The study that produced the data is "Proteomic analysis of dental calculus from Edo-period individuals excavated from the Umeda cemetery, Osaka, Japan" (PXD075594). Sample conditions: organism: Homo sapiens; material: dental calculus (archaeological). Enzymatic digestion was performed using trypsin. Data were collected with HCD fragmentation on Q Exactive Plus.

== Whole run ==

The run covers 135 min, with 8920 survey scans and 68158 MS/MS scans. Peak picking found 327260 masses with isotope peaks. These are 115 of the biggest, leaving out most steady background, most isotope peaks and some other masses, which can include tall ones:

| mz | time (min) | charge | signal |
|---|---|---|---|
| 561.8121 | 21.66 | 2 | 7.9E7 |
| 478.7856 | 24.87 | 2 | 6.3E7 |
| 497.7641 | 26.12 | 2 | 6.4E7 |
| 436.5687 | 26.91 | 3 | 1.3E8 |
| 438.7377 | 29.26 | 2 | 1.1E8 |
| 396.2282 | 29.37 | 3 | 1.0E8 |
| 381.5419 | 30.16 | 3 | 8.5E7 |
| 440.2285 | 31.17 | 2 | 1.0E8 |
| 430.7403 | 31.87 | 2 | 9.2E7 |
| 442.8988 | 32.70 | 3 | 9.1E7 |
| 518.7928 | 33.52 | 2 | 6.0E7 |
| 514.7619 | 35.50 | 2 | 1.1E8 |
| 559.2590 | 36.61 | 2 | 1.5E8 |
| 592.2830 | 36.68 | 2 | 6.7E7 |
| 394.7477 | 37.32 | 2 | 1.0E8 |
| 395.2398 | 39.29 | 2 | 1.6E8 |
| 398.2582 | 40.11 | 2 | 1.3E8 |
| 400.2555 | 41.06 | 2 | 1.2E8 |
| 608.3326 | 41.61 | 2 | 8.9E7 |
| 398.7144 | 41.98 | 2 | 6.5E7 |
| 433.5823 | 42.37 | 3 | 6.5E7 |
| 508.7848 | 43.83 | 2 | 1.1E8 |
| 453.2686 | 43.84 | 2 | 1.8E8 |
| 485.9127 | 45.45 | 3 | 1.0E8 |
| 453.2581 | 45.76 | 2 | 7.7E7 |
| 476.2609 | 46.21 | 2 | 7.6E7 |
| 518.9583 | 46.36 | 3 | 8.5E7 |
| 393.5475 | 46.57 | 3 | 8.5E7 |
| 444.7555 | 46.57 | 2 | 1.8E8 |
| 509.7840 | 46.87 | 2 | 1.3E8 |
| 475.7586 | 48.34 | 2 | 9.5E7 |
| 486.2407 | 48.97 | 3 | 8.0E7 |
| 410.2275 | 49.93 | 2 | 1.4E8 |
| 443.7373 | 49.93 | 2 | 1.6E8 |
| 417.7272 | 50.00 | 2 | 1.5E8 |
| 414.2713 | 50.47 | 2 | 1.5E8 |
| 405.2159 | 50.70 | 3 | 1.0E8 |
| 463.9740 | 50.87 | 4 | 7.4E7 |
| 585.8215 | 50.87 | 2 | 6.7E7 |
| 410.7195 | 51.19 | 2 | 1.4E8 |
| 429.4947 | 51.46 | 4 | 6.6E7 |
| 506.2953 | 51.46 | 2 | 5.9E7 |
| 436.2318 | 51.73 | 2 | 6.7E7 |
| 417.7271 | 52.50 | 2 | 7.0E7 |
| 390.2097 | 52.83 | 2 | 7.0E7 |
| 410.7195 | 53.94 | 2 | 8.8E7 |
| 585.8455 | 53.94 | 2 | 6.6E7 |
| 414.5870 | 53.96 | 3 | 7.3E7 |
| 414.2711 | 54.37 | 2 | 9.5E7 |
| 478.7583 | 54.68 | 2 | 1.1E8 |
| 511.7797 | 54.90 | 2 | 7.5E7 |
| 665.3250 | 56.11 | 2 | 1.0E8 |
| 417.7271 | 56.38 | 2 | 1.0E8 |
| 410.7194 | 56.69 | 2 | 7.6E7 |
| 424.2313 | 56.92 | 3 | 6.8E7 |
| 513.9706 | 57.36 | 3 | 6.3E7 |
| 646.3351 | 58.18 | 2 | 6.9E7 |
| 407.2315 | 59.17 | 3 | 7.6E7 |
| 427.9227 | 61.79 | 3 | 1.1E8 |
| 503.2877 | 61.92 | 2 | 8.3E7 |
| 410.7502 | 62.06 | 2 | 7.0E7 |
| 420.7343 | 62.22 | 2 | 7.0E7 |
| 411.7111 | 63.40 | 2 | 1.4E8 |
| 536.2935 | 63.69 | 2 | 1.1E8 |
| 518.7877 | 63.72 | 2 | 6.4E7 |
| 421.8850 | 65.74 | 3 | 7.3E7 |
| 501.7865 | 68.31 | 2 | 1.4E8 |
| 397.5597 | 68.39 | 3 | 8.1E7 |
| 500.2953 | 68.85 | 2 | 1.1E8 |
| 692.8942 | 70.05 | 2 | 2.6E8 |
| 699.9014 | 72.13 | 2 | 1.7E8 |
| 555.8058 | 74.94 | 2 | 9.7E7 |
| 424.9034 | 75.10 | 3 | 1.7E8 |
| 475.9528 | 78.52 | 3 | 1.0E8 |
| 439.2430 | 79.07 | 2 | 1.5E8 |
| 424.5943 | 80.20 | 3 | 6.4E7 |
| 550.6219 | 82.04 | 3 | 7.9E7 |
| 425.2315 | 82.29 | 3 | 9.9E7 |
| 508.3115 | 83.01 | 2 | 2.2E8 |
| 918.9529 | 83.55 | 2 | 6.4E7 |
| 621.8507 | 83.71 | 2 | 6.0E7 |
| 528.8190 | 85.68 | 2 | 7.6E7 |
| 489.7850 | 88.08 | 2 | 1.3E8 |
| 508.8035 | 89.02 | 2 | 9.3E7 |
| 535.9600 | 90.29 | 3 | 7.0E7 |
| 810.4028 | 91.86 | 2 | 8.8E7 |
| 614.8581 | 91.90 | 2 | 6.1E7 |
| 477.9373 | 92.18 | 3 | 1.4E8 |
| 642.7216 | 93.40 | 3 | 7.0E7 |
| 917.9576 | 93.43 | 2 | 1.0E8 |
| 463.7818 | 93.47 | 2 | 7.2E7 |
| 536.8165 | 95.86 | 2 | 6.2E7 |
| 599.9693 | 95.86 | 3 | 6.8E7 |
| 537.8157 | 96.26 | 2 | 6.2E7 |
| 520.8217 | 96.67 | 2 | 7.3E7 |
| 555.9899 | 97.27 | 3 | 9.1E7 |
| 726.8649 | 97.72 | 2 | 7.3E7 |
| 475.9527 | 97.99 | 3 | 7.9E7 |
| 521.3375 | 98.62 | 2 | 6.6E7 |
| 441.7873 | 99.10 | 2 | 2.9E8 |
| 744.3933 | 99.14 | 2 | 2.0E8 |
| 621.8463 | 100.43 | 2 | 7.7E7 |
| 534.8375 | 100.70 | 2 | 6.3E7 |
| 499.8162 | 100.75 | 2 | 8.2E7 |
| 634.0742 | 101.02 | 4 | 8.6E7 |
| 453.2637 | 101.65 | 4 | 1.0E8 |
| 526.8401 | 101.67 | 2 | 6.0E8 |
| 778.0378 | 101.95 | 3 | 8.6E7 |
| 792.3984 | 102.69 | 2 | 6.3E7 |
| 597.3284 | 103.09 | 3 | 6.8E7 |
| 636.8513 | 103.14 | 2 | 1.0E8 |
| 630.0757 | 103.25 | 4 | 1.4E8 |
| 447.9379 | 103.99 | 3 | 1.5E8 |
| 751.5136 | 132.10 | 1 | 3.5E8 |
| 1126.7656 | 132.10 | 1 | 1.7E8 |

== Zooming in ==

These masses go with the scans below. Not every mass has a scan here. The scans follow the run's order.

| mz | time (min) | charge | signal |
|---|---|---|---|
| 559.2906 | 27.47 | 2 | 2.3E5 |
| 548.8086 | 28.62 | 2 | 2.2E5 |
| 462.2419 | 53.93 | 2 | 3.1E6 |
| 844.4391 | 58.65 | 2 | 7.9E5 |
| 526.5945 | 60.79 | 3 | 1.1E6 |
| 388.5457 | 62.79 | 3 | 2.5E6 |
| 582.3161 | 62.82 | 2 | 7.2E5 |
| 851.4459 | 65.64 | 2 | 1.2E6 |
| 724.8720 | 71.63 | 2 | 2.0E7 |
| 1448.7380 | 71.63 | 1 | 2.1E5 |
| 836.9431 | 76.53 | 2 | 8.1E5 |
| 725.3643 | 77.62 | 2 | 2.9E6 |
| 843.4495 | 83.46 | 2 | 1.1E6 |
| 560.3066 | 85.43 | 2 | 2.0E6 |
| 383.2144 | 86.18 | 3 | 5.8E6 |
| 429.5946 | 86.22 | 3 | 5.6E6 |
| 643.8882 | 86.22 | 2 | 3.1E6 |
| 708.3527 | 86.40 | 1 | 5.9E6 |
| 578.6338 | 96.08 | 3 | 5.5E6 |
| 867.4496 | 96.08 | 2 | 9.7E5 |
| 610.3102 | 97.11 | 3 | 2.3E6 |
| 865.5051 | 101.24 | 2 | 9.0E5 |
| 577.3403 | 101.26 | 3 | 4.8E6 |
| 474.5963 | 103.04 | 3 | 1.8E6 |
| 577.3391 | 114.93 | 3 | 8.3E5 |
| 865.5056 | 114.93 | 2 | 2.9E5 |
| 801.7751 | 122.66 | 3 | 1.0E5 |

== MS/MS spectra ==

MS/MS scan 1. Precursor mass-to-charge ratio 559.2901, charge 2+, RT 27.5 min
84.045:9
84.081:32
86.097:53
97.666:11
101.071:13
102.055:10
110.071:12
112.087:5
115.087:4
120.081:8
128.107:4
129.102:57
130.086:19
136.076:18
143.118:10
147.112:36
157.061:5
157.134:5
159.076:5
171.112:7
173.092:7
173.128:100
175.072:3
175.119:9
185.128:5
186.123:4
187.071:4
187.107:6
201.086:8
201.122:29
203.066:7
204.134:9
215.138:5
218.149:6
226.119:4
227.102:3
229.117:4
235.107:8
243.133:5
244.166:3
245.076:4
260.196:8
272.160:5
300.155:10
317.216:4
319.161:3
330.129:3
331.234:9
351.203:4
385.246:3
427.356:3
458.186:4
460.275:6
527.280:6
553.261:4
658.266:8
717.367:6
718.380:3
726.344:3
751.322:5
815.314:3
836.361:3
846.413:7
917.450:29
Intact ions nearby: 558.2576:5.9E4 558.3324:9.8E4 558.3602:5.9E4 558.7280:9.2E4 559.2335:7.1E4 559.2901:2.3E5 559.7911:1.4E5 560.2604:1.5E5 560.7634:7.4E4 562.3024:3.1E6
Possible identities:
- TVAEQEEAIK 99%
Peak assignments:
84.045: imm. E-H2O
84.081: imm. K-NH3
86.097: imm. L/I
101.071: imm. Q
102.055: imm. E
129.102: y1-H2O
130.086: y1-NH3
143.118: int VA-CO
147.112: y1
157.134: int AI-CO
171.112: int VA
173.092: int AE-CO
173.128: a2
185.128: int AI
201.086: int AE
201.122: b2
244.166: a3
260.196: y2
272.160: b3
300.155: int VAE
330.129: int EEA
331.234: y3
458.186: int AEQE
460.275: y4
846.413: y7
917.450: y8

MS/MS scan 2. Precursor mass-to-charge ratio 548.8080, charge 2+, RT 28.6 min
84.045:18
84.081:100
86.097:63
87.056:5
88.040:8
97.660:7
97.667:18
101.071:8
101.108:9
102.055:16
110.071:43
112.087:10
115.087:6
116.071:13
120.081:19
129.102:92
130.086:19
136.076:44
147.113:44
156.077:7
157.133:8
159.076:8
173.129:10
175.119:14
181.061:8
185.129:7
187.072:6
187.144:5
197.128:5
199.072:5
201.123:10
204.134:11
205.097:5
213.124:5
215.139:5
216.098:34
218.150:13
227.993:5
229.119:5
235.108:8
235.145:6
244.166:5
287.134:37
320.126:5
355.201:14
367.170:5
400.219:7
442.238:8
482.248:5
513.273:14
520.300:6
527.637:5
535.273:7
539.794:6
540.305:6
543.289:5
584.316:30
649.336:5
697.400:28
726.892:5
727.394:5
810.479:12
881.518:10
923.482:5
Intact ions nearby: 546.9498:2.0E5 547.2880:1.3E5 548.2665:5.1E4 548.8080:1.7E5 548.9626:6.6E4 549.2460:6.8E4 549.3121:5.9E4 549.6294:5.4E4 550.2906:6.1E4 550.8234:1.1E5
Possible identities:
- TNALIAASHAK 99%
Peak assignments:
84.081: imm. K-NH3
86.097: imm. L/I
87.056: imm. N
101.108: imm. K
110.071: imm. H
129.102: y1-H2O
130.086: y1-NH3
147.113: y1
157.133: int AL-CO
159.076: int AS
185.129: int AL
199.072: b2-NH3
201.123: y2-NH3
216.098: b2
218.150: y2
287.134: b3
367.170: int AASH
400.219: b4
442.238: y4
513.273: y5
584.316: y6
697.400: y7
810.479: y8
881.518: y9

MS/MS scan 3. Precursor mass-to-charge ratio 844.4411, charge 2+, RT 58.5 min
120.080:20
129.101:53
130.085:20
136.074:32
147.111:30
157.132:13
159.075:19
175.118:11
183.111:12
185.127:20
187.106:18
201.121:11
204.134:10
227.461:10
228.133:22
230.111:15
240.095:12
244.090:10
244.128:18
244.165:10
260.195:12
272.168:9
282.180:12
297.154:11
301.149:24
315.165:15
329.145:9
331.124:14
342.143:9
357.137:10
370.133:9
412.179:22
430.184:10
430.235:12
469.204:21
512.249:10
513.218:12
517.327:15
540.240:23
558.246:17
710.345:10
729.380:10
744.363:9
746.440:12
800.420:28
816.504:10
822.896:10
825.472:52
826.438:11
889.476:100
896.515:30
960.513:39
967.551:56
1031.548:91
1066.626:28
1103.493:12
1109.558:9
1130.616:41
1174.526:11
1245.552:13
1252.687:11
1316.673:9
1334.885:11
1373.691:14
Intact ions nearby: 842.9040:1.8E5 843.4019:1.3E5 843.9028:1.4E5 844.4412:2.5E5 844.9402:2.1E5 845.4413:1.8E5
Possible identities:
- AGVSGDAVAAPM(ox)QGTVIK 99%
Peak assignments:
129.101: y1-H2O
130.085: y1-NH3
147.111: y1
159.075: int GT
183.111: int TV-H2O
187.106: int VS
201.121: int TV
228.133: b3
244.090: int GDA
244.128: int GVS
260.195: y2
297.154: b4-H2O
301.149: int GVSG
315.165: b4
331.124: int SGDA
469.204: b6-H2O
517.327: y5
540.240: b7-H2O
558.246: b7
710.345: b9-H2O
825.472: y8-CH4SO
889.476: y8
896.515: y9-CH4SO
960.513: y9
967.551: y10-CH4SO
1031.548: y10
1130.616: y11
1252.687: y13-CH4SO
1316.673: y13
1373.691: y14

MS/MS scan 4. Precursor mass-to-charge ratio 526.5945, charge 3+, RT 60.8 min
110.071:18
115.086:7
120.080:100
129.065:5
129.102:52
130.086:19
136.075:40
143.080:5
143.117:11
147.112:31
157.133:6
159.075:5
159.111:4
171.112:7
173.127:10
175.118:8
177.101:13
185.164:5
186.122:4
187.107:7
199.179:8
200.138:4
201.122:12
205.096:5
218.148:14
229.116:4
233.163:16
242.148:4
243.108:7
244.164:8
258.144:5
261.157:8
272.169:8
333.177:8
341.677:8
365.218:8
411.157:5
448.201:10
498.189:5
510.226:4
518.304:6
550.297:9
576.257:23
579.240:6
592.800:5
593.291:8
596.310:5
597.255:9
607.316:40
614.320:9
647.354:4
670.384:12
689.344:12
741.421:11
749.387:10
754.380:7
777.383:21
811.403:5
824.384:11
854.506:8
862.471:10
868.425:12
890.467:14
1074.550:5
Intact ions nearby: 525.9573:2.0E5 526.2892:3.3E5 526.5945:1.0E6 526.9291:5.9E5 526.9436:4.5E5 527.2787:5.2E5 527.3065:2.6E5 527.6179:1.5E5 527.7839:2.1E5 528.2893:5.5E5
Possible identities:
- VSGHESIGGFGGQFAK 99%
Peak assignments:
110.071: imm. H
120.080: imm. F
129.102: y1-H2O
130.086: y1-NH3
143.117: int IG-CO
147.112: y1
159.111: a2
171.112: int IG
177.101: int GF-CO
187.107: b2
200.138: y2-H2O
201.122: y2-NH3
205.096: int GF
218.148: y2
243.108: int GGQ
258.144: int SIG
365.218: y3
411.157: int SGHE
510.226: b5
550.297: y5
597.255: b6
607.316: y6
754.380: y7
811.403: y8
824.384: b9
868.425: y9

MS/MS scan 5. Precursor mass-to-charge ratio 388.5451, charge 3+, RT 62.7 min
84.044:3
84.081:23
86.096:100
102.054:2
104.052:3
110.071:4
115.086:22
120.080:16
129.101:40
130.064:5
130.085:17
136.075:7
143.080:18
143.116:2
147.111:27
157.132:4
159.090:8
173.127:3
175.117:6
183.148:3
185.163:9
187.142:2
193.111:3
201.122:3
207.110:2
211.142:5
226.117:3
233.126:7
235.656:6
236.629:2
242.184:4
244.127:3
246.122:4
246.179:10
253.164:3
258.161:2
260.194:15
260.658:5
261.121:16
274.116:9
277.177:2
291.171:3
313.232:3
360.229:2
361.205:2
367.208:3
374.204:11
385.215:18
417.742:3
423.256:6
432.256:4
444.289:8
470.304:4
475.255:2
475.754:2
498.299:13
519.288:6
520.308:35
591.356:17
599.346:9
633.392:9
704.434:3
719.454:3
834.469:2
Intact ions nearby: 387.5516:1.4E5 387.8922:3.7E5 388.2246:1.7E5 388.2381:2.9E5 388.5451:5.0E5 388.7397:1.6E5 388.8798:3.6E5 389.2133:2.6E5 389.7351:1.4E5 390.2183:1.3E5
Possible identities:
- LRDLM(ox)SWVK 99%
Peak assignments:
84.081: imm. K-NH3
86.096: imm. L/I
104.052: imm. M
129.101: y1-H2O
130.085: y1-NH3
147.111: y1
159.090: imm. W
193.111: b3 2+
246.179: y2
253.164: b2-NH3
367.208: b3-H2O
385.215: b3
432.256: y3
470.304: a4
498.299: b4
519.288: y4

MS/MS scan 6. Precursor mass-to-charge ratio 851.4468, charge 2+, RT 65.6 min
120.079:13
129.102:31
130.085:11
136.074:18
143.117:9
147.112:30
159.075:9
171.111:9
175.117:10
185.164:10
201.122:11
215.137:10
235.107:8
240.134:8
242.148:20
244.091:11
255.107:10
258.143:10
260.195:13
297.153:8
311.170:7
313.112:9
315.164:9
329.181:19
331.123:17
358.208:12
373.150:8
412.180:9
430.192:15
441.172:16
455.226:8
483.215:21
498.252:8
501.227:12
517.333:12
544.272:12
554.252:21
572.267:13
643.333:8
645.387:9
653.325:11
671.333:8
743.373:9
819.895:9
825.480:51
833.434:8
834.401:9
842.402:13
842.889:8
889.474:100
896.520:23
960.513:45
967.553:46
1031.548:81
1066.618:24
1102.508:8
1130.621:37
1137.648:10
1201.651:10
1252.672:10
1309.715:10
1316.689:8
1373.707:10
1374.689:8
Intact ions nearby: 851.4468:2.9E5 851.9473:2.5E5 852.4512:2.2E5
Possible identities: unidentified

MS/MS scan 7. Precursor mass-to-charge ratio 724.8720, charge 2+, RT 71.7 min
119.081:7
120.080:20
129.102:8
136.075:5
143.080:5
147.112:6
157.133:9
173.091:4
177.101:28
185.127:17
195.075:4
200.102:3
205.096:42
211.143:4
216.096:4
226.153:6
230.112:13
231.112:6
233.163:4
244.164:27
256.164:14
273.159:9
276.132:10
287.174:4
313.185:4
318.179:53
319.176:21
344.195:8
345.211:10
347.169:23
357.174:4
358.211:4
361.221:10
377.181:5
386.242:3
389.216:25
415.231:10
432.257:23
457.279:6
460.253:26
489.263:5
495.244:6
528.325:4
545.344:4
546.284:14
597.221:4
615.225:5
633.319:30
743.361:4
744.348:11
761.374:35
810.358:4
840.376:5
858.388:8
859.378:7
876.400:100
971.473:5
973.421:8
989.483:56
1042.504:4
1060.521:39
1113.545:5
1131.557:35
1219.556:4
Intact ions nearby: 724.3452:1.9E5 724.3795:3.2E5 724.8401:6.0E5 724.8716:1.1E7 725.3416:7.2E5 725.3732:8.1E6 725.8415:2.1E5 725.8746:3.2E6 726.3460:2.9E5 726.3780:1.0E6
Possible identities:
- GFIAALDQSGGSTPK 99%
Peak assignments:
120.080: imm. F
129.102: y1-H2O
143.080: int AA
147.112: y1
157.133: int IA-CO
177.101: a2
185.127: int IA
205.096: b2
216.096: int QS
226.153: y2-H2O
244.164: y2
256.164: int IAA
318.179: b3
345.211: y3
357.174: int LDQ
361.221: a4
389.216: b4
432.257: a5
460.253: b5
489.263: y5
495.244: y10 2+
546.284: y6
633.319: y7
743.361: y8-H2O
744.348: y8-NH3
761.374: y8
858.388: y9-H2O
859.378: y9-NH3
876.400: y9
971.473: y10-H2O
989.483: y10
1042.504: y11-H2O
1060.521: y11
1113.545: y12-H2O
1131.557: y12

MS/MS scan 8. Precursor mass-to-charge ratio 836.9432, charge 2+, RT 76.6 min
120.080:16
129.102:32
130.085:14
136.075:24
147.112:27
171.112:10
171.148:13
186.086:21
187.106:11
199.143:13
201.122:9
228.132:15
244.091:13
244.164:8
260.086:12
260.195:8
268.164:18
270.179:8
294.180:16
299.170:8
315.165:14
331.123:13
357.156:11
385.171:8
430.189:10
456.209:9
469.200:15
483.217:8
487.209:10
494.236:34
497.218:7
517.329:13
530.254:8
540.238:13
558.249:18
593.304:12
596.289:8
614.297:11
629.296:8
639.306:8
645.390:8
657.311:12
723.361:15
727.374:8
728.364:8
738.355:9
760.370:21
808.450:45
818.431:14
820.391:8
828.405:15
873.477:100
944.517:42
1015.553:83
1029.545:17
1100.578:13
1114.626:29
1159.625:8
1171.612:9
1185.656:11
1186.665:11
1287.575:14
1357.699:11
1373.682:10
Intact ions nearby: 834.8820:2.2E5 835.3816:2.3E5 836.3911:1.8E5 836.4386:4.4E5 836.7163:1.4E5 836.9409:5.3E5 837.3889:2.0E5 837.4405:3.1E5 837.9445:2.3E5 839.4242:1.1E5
Possible identities:
- AGVSGDAVAAPMQGTVIK selected as M+1 99%
Peak assignments:
129.102: y1-H2O
130.085: y1-NH3
147.112: y1
171.112: int AV
186.086: int QG
187.106: int VS
201.122: int TV
228.132: b3
244.091: int GDA
260.086: int SGD
260.195: y2
315.165: b4
331.123: int SGDA
357.156: int PMQ
469.200: b6-H2O
487.209: b6
517.329: y5
530.254: a7
540.238: b7-H2O
558.249: b7
614.297: int PMQGTV
639.306: b8-H2O
645.390: y6
657.311: b8
873.477: y8
944.517: y9
1015.553: y10
1114.626: y11
1185.656: y12
1186.665: y12 13C
1357.699: y14

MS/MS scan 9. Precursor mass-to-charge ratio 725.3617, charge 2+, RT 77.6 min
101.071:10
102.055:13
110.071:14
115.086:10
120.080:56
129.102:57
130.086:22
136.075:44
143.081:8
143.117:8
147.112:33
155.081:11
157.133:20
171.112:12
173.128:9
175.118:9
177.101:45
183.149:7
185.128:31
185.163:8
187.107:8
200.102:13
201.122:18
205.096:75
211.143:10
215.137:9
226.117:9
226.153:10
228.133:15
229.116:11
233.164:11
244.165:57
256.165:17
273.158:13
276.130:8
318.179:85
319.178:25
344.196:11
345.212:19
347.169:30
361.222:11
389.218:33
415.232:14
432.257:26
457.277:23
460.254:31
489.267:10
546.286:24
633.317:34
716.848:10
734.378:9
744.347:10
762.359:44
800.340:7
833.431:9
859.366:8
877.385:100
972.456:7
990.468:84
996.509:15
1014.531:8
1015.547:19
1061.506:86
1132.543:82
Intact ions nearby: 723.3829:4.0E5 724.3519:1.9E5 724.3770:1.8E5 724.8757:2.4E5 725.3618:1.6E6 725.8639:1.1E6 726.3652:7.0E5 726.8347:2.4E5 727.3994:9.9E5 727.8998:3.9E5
Compared with scan 7, this peptide measures about 0.98 Da heavier. Recurring here: that scan's b4, b5, y1, y2, y3, y5, y6 and y7. Moved by the same mass: scan 7's y8 to 762.359, y9 to 877.385, y10 to 990.468, y11 to 1061.506, y12 to 1132.543.
Possible identities:
- GFIAALDQ(deam)SGGSTPK 99%
Peak assignments:
115.086: int AA-CO
120.080: imm. F
129.102: y1-H2O
130.086: y1-NH3
143.081: int AA
147.112: y1
157.133: int IA-CO
177.101: a2
185.128: int IA
201.122: int LD-CO
205.096: b2
226.153: y2-H2O
229.116: int LD
244.165: y2
256.165: int IAA
318.179: b3
345.212: y3
361.222: a4
389.218: b4
432.257: a5
460.254: b5
489.267: y5
546.286: y6
633.317: y7
716.848: p-NH3 2+
744.347: y8-H2O
762.359: y8
877.385: y9
972.456: y10-H2O
990.468: y10
1061.506: y11
1132.543: y12

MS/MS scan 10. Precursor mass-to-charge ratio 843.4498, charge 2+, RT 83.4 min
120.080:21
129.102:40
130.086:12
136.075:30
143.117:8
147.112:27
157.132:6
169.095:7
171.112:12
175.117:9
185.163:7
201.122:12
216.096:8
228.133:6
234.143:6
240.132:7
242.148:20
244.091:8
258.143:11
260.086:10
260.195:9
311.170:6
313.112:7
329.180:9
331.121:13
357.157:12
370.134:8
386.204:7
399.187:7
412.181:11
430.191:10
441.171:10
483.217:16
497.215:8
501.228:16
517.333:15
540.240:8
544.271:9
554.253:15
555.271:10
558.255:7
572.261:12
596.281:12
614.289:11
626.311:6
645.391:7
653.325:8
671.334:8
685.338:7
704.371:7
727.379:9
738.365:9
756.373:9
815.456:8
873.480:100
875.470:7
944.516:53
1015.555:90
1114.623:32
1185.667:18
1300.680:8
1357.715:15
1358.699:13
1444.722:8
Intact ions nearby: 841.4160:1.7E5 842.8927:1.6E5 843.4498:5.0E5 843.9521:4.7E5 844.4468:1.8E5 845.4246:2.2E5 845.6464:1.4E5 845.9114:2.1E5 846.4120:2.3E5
Possible identities: unidentified

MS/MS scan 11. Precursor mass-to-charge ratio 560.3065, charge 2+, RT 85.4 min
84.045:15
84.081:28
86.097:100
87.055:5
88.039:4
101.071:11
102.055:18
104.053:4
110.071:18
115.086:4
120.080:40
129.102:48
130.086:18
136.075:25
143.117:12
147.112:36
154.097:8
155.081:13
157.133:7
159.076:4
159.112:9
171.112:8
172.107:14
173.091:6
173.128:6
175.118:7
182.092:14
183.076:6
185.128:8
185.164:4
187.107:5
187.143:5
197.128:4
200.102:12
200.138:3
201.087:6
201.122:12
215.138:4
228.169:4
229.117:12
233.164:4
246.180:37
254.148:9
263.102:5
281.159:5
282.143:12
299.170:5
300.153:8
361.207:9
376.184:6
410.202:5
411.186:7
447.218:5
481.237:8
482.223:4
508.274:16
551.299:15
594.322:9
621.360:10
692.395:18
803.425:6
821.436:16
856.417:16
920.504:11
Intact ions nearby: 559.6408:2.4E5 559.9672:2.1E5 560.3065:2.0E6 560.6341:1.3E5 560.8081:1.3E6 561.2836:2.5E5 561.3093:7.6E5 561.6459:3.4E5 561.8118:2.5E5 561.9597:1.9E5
Possible identities:
- QAVEAIFDVK 99%
Peak assignments:
84.045: imm. E-H2O
84.081: imm. K-NH3
86.097: imm. L/I
88.039: imm. D
101.071: a1
102.055: imm. E
120.080: imm. F
129.102: y1-H2O
130.086: y1-NH3
143.117: int AV-CO
147.112: y1
157.133: int AI-CO
171.112: int AV
172.107: a2
173.091: int EA-CO
182.092: b2-H2O
183.076: b2-NH3
185.128: int AI
200.102: b2
201.087: int EA
201.122: int VE-CO
228.169: y2-H2O
229.117: int VE
246.180: y2
263.102: int FD
281.159: b3-H2O
282.143: b3-NH3
299.170: b3
300.153: int AVE
361.207: y3
376.184: int IFD
410.202: b4-H2O
411.186: b4-NH3
481.237: b5-H2O
482.223: b5-NH3
508.274: y4
551.299: p-H2O 2+
594.322: b6-H2O
621.360: y5
692.395: y6
803.425: y7-H2O
821.436: y7
856.417: b8-H2O
920.504: y8

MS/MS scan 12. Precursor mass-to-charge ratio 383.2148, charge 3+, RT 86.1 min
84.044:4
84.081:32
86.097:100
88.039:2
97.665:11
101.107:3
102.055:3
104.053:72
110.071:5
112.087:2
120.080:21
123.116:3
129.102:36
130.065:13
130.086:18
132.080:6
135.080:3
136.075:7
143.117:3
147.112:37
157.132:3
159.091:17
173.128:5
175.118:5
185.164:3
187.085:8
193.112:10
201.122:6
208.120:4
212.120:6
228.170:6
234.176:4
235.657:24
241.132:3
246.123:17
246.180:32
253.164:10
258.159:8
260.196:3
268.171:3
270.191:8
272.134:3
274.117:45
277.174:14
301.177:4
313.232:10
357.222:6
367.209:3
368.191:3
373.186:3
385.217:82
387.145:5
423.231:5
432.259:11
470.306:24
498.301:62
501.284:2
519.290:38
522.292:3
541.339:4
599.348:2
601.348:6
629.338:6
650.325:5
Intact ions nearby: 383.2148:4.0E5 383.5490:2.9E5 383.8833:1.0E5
Against scan 5, the neutral mass is about 15.99 Da lighter. The peaks in common include that scan's b3, b3 2+, b4, y1, y2, y3 and y4.
Possible identities:
- LRDLMSWVK 99%
Peak assignments:
84.081: imm. K-NH3
86.097: imm. L/I
88.039: imm. D
101.107: imm. K
104.053: imm. M
112.087: imm. R-NH3
129.102: y1-H2O
130.086: y1-NH3
147.112: y1
159.091: imm. W
193.112: b3 2+
208.120: y3-NH3 2+
228.170: y2-H2O
246.123: int SW-CO
246.180: y2
253.164: b2-NH3
270.191: b2
272.134: int RD
274.117: int SW
357.222: a3
367.209: b3-H2O
368.191: b3-NH3
373.186: int SWV
385.217: b3
432.259: y3
470.306: a4
498.301: b4
501.284: y4-H2O
519.290: y4
601.348: a5
629.338: b5
650.325: y5

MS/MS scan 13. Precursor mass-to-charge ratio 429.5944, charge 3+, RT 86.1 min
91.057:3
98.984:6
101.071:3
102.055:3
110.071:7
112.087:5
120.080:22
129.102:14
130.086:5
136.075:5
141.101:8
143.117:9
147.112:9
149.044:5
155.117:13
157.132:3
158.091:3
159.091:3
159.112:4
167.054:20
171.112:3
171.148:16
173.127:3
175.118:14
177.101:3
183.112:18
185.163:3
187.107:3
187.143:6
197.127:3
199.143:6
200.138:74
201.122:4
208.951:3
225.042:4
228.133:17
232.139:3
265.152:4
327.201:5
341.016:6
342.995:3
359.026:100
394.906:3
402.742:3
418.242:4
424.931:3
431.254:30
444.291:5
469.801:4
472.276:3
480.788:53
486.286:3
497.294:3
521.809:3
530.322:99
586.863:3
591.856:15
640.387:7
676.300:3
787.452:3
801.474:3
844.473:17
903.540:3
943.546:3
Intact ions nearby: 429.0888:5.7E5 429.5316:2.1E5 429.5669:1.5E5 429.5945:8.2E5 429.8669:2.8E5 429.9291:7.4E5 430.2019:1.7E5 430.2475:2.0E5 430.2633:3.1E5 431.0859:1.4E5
Possible identities:
- NIVVGFGRIVGR 99%
Peak assignments:
112.087: imm. R-NH3
120.080: imm. F
158.091: y1-NH3
171.148: int VV-CO
175.118: y1
199.143: int VV
200.138: a2
228.133: b2
232.139: y2
327.201: b3
402.742: y7 2+
431.254: y8 2+
444.291: y4
472.276: y9-NH3 2+
480.788: y9 2+
521.809: y10-NH3 2+
530.322: y10 2+
586.863: y11 2+
640.387: y6-NH3
787.452: y7-NH3
844.473: y8-NH3
943.546: y9-NH3

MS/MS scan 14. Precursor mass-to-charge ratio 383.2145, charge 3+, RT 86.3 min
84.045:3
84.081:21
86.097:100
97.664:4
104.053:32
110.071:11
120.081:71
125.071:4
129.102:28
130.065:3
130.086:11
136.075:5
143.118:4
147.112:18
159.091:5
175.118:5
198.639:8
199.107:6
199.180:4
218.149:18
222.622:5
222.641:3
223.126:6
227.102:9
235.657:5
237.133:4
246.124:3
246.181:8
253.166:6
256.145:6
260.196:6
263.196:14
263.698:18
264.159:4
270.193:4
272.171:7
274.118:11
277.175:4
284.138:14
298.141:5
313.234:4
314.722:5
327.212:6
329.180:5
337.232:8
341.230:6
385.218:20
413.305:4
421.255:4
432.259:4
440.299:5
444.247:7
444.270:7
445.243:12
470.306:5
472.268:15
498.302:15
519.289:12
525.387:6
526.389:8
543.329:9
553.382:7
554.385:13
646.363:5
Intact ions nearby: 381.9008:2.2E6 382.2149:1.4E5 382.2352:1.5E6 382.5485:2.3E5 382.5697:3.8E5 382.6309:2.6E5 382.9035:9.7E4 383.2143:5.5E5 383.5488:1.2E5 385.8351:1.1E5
Same precursor as scan 12 and at about the same time. Recurring here: that scan's b2, b3, b4, y1, y2, y3 and y4.
Possible identities:
- LRDLMSWVK 99%
Peak assignments:
84.081: imm. K-NH3
86.097: imm. L/I
104.053: imm. M
129.102: y1-H2O
130.086: y1-NH3
147.112: y1
159.091: imm. W
246.181: y2
253.166: b2-NH3
270.193: b2
385.218: b3
432.259: y3
470.306: a4
498.302: b4
519.289: y4
Another precursor seems to contribute: GLRLLFPEAK/3 at m/z 381.90, with y2 218.149, b3 327.212, b4 440.299, y4 444.247, b5 553.382

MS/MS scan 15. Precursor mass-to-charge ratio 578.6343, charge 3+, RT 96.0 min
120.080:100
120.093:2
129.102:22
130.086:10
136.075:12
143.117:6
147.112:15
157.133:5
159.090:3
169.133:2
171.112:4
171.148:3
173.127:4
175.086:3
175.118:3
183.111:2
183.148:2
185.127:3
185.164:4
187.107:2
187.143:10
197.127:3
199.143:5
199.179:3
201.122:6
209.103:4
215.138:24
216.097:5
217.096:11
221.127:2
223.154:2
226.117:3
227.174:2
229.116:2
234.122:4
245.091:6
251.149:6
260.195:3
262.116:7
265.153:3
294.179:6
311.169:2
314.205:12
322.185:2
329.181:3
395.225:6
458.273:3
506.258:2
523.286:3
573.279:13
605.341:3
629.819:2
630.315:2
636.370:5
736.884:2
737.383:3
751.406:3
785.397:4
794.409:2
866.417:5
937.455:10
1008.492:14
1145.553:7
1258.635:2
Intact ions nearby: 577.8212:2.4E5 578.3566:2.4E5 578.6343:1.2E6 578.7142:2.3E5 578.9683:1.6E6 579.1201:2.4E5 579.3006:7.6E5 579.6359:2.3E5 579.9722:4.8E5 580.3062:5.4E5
Possible identities:
- FNTLLHAADDLQTFK 70%
- FNTLLHAADDIQTFK 30%
Peak assignments, taking the likeliest candidate:
120.080: imm. F
129.102: y1-H2O
130.086: y1-NH3
147.112: y1
187.143: int TL-CO
197.127: int TL-H2O
199.179: int LL-CO
201.122: int DL-CO
209.103: int HA
215.138: int TL
216.097: int NT
223.154: int LH-CO
227.174: int LL
229.116: int DL
234.122: a2
245.091: b2-NH3
251.149: int LH
262.116: b2
294.179: y2
311.169: int NTL-H2O
322.185: int LHA
329.181: int NTL
395.225: y3
506.258: y4-NH3
523.286: y4
573.279: y10 2+
629.819: y11 2+
630.315: y11 2+ 13C
636.370: y5
736.884: y13 2+
737.383: y13 2+ 13C
866.417: y7
937.455: y8
1008.492: y9
1145.553: y10
1258.635: y11

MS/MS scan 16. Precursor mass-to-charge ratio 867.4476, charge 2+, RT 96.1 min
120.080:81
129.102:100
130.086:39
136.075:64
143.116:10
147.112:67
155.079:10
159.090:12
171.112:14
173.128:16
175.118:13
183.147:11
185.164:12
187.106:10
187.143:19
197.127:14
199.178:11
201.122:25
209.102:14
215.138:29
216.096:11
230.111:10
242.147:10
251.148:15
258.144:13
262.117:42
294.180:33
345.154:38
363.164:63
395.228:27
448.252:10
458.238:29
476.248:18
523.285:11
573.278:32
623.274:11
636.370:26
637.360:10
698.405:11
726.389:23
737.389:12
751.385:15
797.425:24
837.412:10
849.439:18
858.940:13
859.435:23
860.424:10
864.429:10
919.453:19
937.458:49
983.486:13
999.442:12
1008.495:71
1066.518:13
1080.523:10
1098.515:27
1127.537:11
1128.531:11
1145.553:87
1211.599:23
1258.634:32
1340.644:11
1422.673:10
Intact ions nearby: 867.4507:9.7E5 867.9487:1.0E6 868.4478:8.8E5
Possible identities:
- FNTLLHAADDLQTFK 70%
- FNTLLHAADDIQTFK 30%
Peak assignments, taking the likeliest candidate:
120.080: imm. F
129.102: y1-H2O
130.086: y1-NH3
147.112: y1
187.143: int TL-CO
197.127: int TL-H2O
209.102: int HA
215.138: int TL
216.096: int NT
230.111: int QT
242.147: int LQ
251.148: int LH
262.117: b2
294.180: y2
345.154: b3-H2O
363.164: b3
395.228: y3
448.252: a4
458.238: b4-H2O
476.248: b4
523.285: y4
573.278: y10 2+
636.370: y5
726.389: b6
797.425: b7
919.453: y8-H2O
937.458: y8
983.486: b9
1008.495: y9
1098.515: b10
1127.537: y10-H2O
1128.531: y10-NH3
1145.553: y10
1211.599: b11
1258.634: y11

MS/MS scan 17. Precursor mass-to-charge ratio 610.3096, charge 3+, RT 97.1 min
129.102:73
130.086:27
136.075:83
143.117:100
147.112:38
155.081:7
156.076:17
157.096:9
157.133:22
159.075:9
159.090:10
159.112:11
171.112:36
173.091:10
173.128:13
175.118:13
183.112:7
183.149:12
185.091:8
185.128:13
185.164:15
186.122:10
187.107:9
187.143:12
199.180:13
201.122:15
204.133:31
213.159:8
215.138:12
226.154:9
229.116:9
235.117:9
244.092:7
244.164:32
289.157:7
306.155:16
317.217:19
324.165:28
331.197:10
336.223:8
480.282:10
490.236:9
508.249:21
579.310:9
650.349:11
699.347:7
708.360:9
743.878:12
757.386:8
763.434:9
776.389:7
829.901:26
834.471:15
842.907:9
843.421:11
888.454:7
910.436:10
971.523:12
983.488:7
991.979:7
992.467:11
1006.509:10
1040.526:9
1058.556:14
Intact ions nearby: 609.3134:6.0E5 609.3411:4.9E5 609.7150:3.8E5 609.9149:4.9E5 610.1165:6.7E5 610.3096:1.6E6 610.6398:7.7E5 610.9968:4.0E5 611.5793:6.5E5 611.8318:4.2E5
Possible identities:
- AVGDAEDLSHALAFTSPK 99%
Peak assignments:
129.102: y1-H2O
130.086: y1-NH3
143.117: a2
147.112: y1
157.096: y3-H2O 2+
171.112: b2
226.154: y2-H2O
244.092: int GDA
244.164: y2
331.197: y3
579.310: y5
650.349: y6
708.360: y13 2+
743.878: y14 2+
763.434: y7
829.901: y16 2+
834.471: y8
971.523: y9
1058.556: y10

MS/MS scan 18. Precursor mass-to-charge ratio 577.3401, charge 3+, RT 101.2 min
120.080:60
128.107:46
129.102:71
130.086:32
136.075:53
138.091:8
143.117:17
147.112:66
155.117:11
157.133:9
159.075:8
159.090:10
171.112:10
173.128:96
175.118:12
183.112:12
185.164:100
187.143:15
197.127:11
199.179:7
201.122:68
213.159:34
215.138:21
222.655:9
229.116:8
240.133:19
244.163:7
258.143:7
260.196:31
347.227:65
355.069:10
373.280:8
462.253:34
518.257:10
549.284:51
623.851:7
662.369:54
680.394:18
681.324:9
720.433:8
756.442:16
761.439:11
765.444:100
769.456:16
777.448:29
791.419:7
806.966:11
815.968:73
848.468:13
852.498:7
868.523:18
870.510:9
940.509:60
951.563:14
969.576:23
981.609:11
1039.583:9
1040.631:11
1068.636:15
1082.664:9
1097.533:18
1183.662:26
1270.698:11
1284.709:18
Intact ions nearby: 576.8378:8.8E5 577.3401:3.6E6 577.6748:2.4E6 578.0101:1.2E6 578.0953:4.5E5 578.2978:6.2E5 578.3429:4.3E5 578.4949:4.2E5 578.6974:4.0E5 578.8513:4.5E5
Possible identities:
- VTGLIRELSVLSDSLK 99%
Peak assignments:
129.102: y1-H2O
130.086: y1-NH3
143.117: int GL-CO
147.112: y1
159.075: int TG
171.112: int GL
173.128: a2
183.112: b2-H2O
185.164: int VL-CO
201.122: b2
213.159: int VL
240.133: b3-H2O
258.143: b3
260.196: y2
347.227: y3
462.253: y4
549.284: y5
623.851: y11 2+
662.369: y6
680.394: y12 2+
756.442: y14-H2O 2+
761.439: y7
765.444: y14 2+
769.456: b7
806.966: y15-H2O 2+
815.968: y15 2+
848.468: y8
951.563: b9-H2O
969.576: b9
1068.636: b10

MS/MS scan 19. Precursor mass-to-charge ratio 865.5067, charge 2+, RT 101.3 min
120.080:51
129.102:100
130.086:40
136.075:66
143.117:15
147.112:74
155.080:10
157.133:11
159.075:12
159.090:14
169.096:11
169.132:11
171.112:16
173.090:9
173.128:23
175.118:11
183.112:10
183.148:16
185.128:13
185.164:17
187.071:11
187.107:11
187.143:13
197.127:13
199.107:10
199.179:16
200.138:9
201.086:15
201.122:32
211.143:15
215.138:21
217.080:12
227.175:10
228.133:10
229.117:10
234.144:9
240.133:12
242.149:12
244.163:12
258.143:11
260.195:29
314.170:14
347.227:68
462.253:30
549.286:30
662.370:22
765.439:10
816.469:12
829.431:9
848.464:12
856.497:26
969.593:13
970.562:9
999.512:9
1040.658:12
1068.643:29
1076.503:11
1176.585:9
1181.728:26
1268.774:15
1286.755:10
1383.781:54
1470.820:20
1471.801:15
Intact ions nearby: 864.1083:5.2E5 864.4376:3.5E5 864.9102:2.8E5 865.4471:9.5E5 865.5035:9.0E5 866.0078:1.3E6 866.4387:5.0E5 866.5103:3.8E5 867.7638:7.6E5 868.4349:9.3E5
Same neutral mass as scan 18, in a different charge state and at about the same time. The peaks in common include that scan's y1, y2, y3, y4, y5, y6, y8 and y14 2+.
Possible identities:
- VTGLIRELSVLSDSLK 99%
Peak assignments:
129.102: y1-H2O
130.086: y1-NH3
143.117: int GL-CO
147.112: y1
159.075: int TG
169.096: int SV-H2O
171.112: int GL
173.128: a2
183.112: b2-H2O
187.107: int SV
199.179: int LI-CO
201.122: b2
227.175: int LI
240.133: b3-H2O
258.143: b3
260.195: y2
347.227: y3
462.253: y4
549.286: y5
662.370: y6
765.439: y14 2+
848.464: y8
856.497: p-H2O 2+
1068.643: b10
1181.728: b11
1383.781: b13
1470.820: b14

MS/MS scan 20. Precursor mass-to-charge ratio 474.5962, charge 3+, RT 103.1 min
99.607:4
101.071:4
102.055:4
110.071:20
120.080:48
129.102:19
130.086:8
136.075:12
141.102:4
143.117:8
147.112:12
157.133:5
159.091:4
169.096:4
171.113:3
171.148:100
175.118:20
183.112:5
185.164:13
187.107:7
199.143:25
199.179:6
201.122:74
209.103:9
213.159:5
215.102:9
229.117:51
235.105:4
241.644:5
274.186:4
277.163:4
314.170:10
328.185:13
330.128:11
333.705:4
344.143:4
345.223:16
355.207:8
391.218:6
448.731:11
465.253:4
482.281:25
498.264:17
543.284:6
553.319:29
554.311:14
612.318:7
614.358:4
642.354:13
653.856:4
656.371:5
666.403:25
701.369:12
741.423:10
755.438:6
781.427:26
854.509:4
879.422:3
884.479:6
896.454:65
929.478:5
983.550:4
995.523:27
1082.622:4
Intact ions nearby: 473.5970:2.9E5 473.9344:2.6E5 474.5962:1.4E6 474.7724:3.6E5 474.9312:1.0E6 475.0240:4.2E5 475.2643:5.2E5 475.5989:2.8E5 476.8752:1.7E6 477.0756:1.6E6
Possible identities:
- VVDLVDDLAHAVR 99%
Peak assignments:
110.071: imm. H
143.117: int AV-CO
171.113: int AV
171.148: a2
175.118: y1
185.164: int LV-CO
187.107: int VD-CO
199.143: b2
201.122: int DL-CO
209.103: int AH
213.159: int LV
215.102: int VD
229.117: int DL
241.644: y4 2+
274.186: y2
277.163: y5 2+
314.170: b3
328.185: int VDL
330.128: int VDD
333.705: y6 2+
344.143: int DDL
345.223: y3
391.218: y7 2+
448.731: y8 2+
465.253: y4-NH3
482.281: y4
498.264: y9 2+
553.319: y5
612.318: y11 2+
666.403: y6
781.427: y7
879.422: y8-NH3
896.454: y8
995.523: y9

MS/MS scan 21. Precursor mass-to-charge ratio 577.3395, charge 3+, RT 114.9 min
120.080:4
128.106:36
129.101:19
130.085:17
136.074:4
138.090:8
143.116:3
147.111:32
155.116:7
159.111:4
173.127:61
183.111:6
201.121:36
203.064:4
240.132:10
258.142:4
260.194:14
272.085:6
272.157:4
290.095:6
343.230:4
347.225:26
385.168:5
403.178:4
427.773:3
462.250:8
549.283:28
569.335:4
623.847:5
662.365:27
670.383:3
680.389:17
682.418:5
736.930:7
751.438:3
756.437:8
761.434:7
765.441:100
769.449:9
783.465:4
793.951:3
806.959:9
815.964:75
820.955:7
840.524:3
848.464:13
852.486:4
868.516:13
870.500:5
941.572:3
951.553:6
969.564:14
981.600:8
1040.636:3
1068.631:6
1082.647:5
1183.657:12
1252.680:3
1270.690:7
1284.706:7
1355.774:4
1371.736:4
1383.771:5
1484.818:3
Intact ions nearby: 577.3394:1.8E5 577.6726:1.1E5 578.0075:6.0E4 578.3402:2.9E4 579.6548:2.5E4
The same precursor as scan 18, but 14 min later. Shared peaks include that scan's y5, y6, y7, y8, y11 2+, y12 2+, y14 2+ and y15 2+.
Possible identities:
- VTGLIRELSVLSDSLK 99%
Peak assignments:
129.101: y1-H2O
130.085: y1-NH3
147.111: y1
173.127: a2
183.111: b2-H2O
201.121: b2
203.064: int SD
240.132: b3-H2O
258.142: b3
260.194: y2
272.085: int SDS-H2O
272.157: int TGL
290.095: int SDS
347.225: y3
403.178: int LSDS
462.250: y4
549.283: y5
623.847: y11 2+
662.365: y6
680.389: y12 2+
736.930: y13 2+
751.438: b7-H2O
756.437: y14-H2O 2+
761.434: y7
765.441: y14 2+
769.449: b7
806.959: y15-H2O 2+
815.964: y15 2+
848.464: y8
941.572: a9
951.553: b9-H2O
969.564: b9
1040.636: a10
1068.631: b10
1355.774: a13
1383.771: b13

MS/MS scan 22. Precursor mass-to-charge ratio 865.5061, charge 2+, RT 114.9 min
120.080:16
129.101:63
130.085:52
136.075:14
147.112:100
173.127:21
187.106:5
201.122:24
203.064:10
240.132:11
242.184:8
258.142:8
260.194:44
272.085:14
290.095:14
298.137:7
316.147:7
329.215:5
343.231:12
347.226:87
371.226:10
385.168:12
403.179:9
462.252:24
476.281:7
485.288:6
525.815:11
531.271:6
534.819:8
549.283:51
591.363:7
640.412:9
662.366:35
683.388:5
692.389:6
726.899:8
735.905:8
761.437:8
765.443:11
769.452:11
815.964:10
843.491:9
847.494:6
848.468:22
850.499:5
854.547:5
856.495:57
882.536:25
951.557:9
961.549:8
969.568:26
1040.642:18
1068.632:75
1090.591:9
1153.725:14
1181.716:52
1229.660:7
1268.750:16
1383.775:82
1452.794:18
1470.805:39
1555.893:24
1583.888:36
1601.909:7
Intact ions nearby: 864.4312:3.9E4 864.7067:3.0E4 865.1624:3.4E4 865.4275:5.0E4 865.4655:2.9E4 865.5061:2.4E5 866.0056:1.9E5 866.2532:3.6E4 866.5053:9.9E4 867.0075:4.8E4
Same neutral mass as scan 18, in a different charge state, but 14 min later. Recurring here: scan 18's y3, y4, y5, y6, y7, y8, y14 2+ and y15 2+.
Possible identities:
- VTGLIRELSVLSDSLK 99%
Peak assignments:
129.101: y1-H2O
130.085: y1-NH3
147.112: y1
173.127: a2
187.106: int SV
201.122: b2
203.064: int SD
240.132: b3-H2O
242.184: y2-H2O
258.142: b3
260.194: y2
272.085: int SDS-H2O
290.095: int SDS
298.137: int LSD-H2O
316.147: int LSD
329.215: y3-H2O
343.231: a4
347.226: y3
371.226: b4
403.179: int LSDS
462.252: y4
476.281: b9-H2O 2+
485.288: b9 2+
525.815: b10-H2O 2+
531.271: y5-H2O
534.819: b10 2+
549.283: y5
591.363: b11 2+
640.412: b6
662.366: y6
683.388: b13-H2O 2+
692.389: b13 2+
726.899: b14-H2O 2+
735.905: b14 2+
761.437: y7
765.443: y14 2+
769.452: b7
815.964: y15 2+
848.468: y8
856.495: p-H2O 2+
882.536: b8
951.557: b9-H2O
961.549: y9
969.568: b9
1040.642: a10
1068.632: b10
1090.591: y10
1153.725: a11
1181.716: b11
1229.660: y11-NH3
1268.750: b12
1383.775: b13
1452.794: b14-H2O
1470.805: b14
1555.893: a15
1583.888: b15

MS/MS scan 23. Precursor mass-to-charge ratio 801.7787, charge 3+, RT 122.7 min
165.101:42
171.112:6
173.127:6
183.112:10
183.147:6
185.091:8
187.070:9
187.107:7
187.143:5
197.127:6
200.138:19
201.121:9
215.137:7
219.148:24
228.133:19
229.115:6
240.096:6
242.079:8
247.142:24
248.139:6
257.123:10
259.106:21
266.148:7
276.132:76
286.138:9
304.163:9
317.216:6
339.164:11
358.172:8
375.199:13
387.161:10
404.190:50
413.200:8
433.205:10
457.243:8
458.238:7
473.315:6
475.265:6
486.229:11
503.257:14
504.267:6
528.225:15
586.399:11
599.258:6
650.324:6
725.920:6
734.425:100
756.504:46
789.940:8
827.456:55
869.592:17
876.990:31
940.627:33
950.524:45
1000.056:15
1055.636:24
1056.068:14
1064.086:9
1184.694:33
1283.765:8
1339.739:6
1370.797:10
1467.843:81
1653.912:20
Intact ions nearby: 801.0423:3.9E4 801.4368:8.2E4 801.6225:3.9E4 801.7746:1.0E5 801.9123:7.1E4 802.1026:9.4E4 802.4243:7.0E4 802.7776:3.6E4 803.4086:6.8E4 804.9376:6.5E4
Possible identities:
- FQQVFVGEPSVEDAIGILRGLK selected as M+1 99%
Peak assignments:
171.112: int IG
185.091: int PS
187.070: int GE
187.107: int SV
200.138: int QV-CO
201.121: int VE-CO
219.148: int VF-CO
228.133: int QV
229.115: int VE
247.142: int VF
248.139: a2
257.123: int QQ
259.106: b2-NH3
276.132: b2
286.138: int VGE
304.163: int FVG
317.216: y3
375.199: int QVF
387.161: b3-NH3
404.190: b3
413.200: int EPSV
433.205: int FVGE
473.315: y4
475.265: a4
486.229: b4-NH3
503.257: b4
528.225: int PSVED
586.399: y5
650.324: b5
734.425: y14 2+
756.504: y7
789.940: y15-H2O 2+
827.456: y16 2+
869.592: y8
876.990: y17 2+
940.627: y9
950.524: y18 2+
1000.056: y19 2+
1064.086: y20 2+
1184.694: y11
1283.765: y12
1370.797: y13
1467.843: y14
1653.912: y16

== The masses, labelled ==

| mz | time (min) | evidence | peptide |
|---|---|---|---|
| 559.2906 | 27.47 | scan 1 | TVAEQEEAIK |
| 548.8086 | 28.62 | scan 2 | TNALIAASHAK |
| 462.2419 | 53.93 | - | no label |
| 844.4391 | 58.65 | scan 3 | AGVSGDAVAAPM(ox)QGTVIK |
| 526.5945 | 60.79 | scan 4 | VSGHESIGGFGGQFAK |
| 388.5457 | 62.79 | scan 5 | LRDLM(ox)SWVK |
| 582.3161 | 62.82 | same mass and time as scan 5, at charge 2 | LRDLM(ox)SWVK |
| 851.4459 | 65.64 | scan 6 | no label |
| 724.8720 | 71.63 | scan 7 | GFIAALDQSGGSTPK |
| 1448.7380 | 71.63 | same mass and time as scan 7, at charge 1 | GFIAALDQSGGSTPK |
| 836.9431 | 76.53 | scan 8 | AGVSGDAVAAPMQGTVIK selected as M+1 |
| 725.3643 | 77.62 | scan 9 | GFIAALDQ(deam)SGGSTPK |
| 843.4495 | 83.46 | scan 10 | no label |
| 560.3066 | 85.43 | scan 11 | QAVEAIFDVK |
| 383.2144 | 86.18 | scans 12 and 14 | LRDLMSWVK |
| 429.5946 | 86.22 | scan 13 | NIVVGFGRIVGR |
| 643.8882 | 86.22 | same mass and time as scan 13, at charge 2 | NIVVGFGRIVGR |
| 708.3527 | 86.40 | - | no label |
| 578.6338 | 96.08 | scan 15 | FNTLLHAADDLQTFK (I or L uncertain) |
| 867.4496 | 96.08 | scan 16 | FNTLLHAADDLQTFK (I or L uncertain) |
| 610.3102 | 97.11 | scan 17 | AVGDAEDLSHALAFTSPK |
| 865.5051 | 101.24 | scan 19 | VTGLIRELSVLSDSLK |
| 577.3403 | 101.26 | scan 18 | VTGLIRELSVLSDSLK |
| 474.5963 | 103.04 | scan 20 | VVDLVDDLAHAVR |
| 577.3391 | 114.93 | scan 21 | VTGLIRELSVLSDSLK |
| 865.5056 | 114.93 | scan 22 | VTGLIRELSVLSDSLK |
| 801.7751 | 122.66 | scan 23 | FQQVFVGEPSVEDAIGILRGLK selected as M+1 |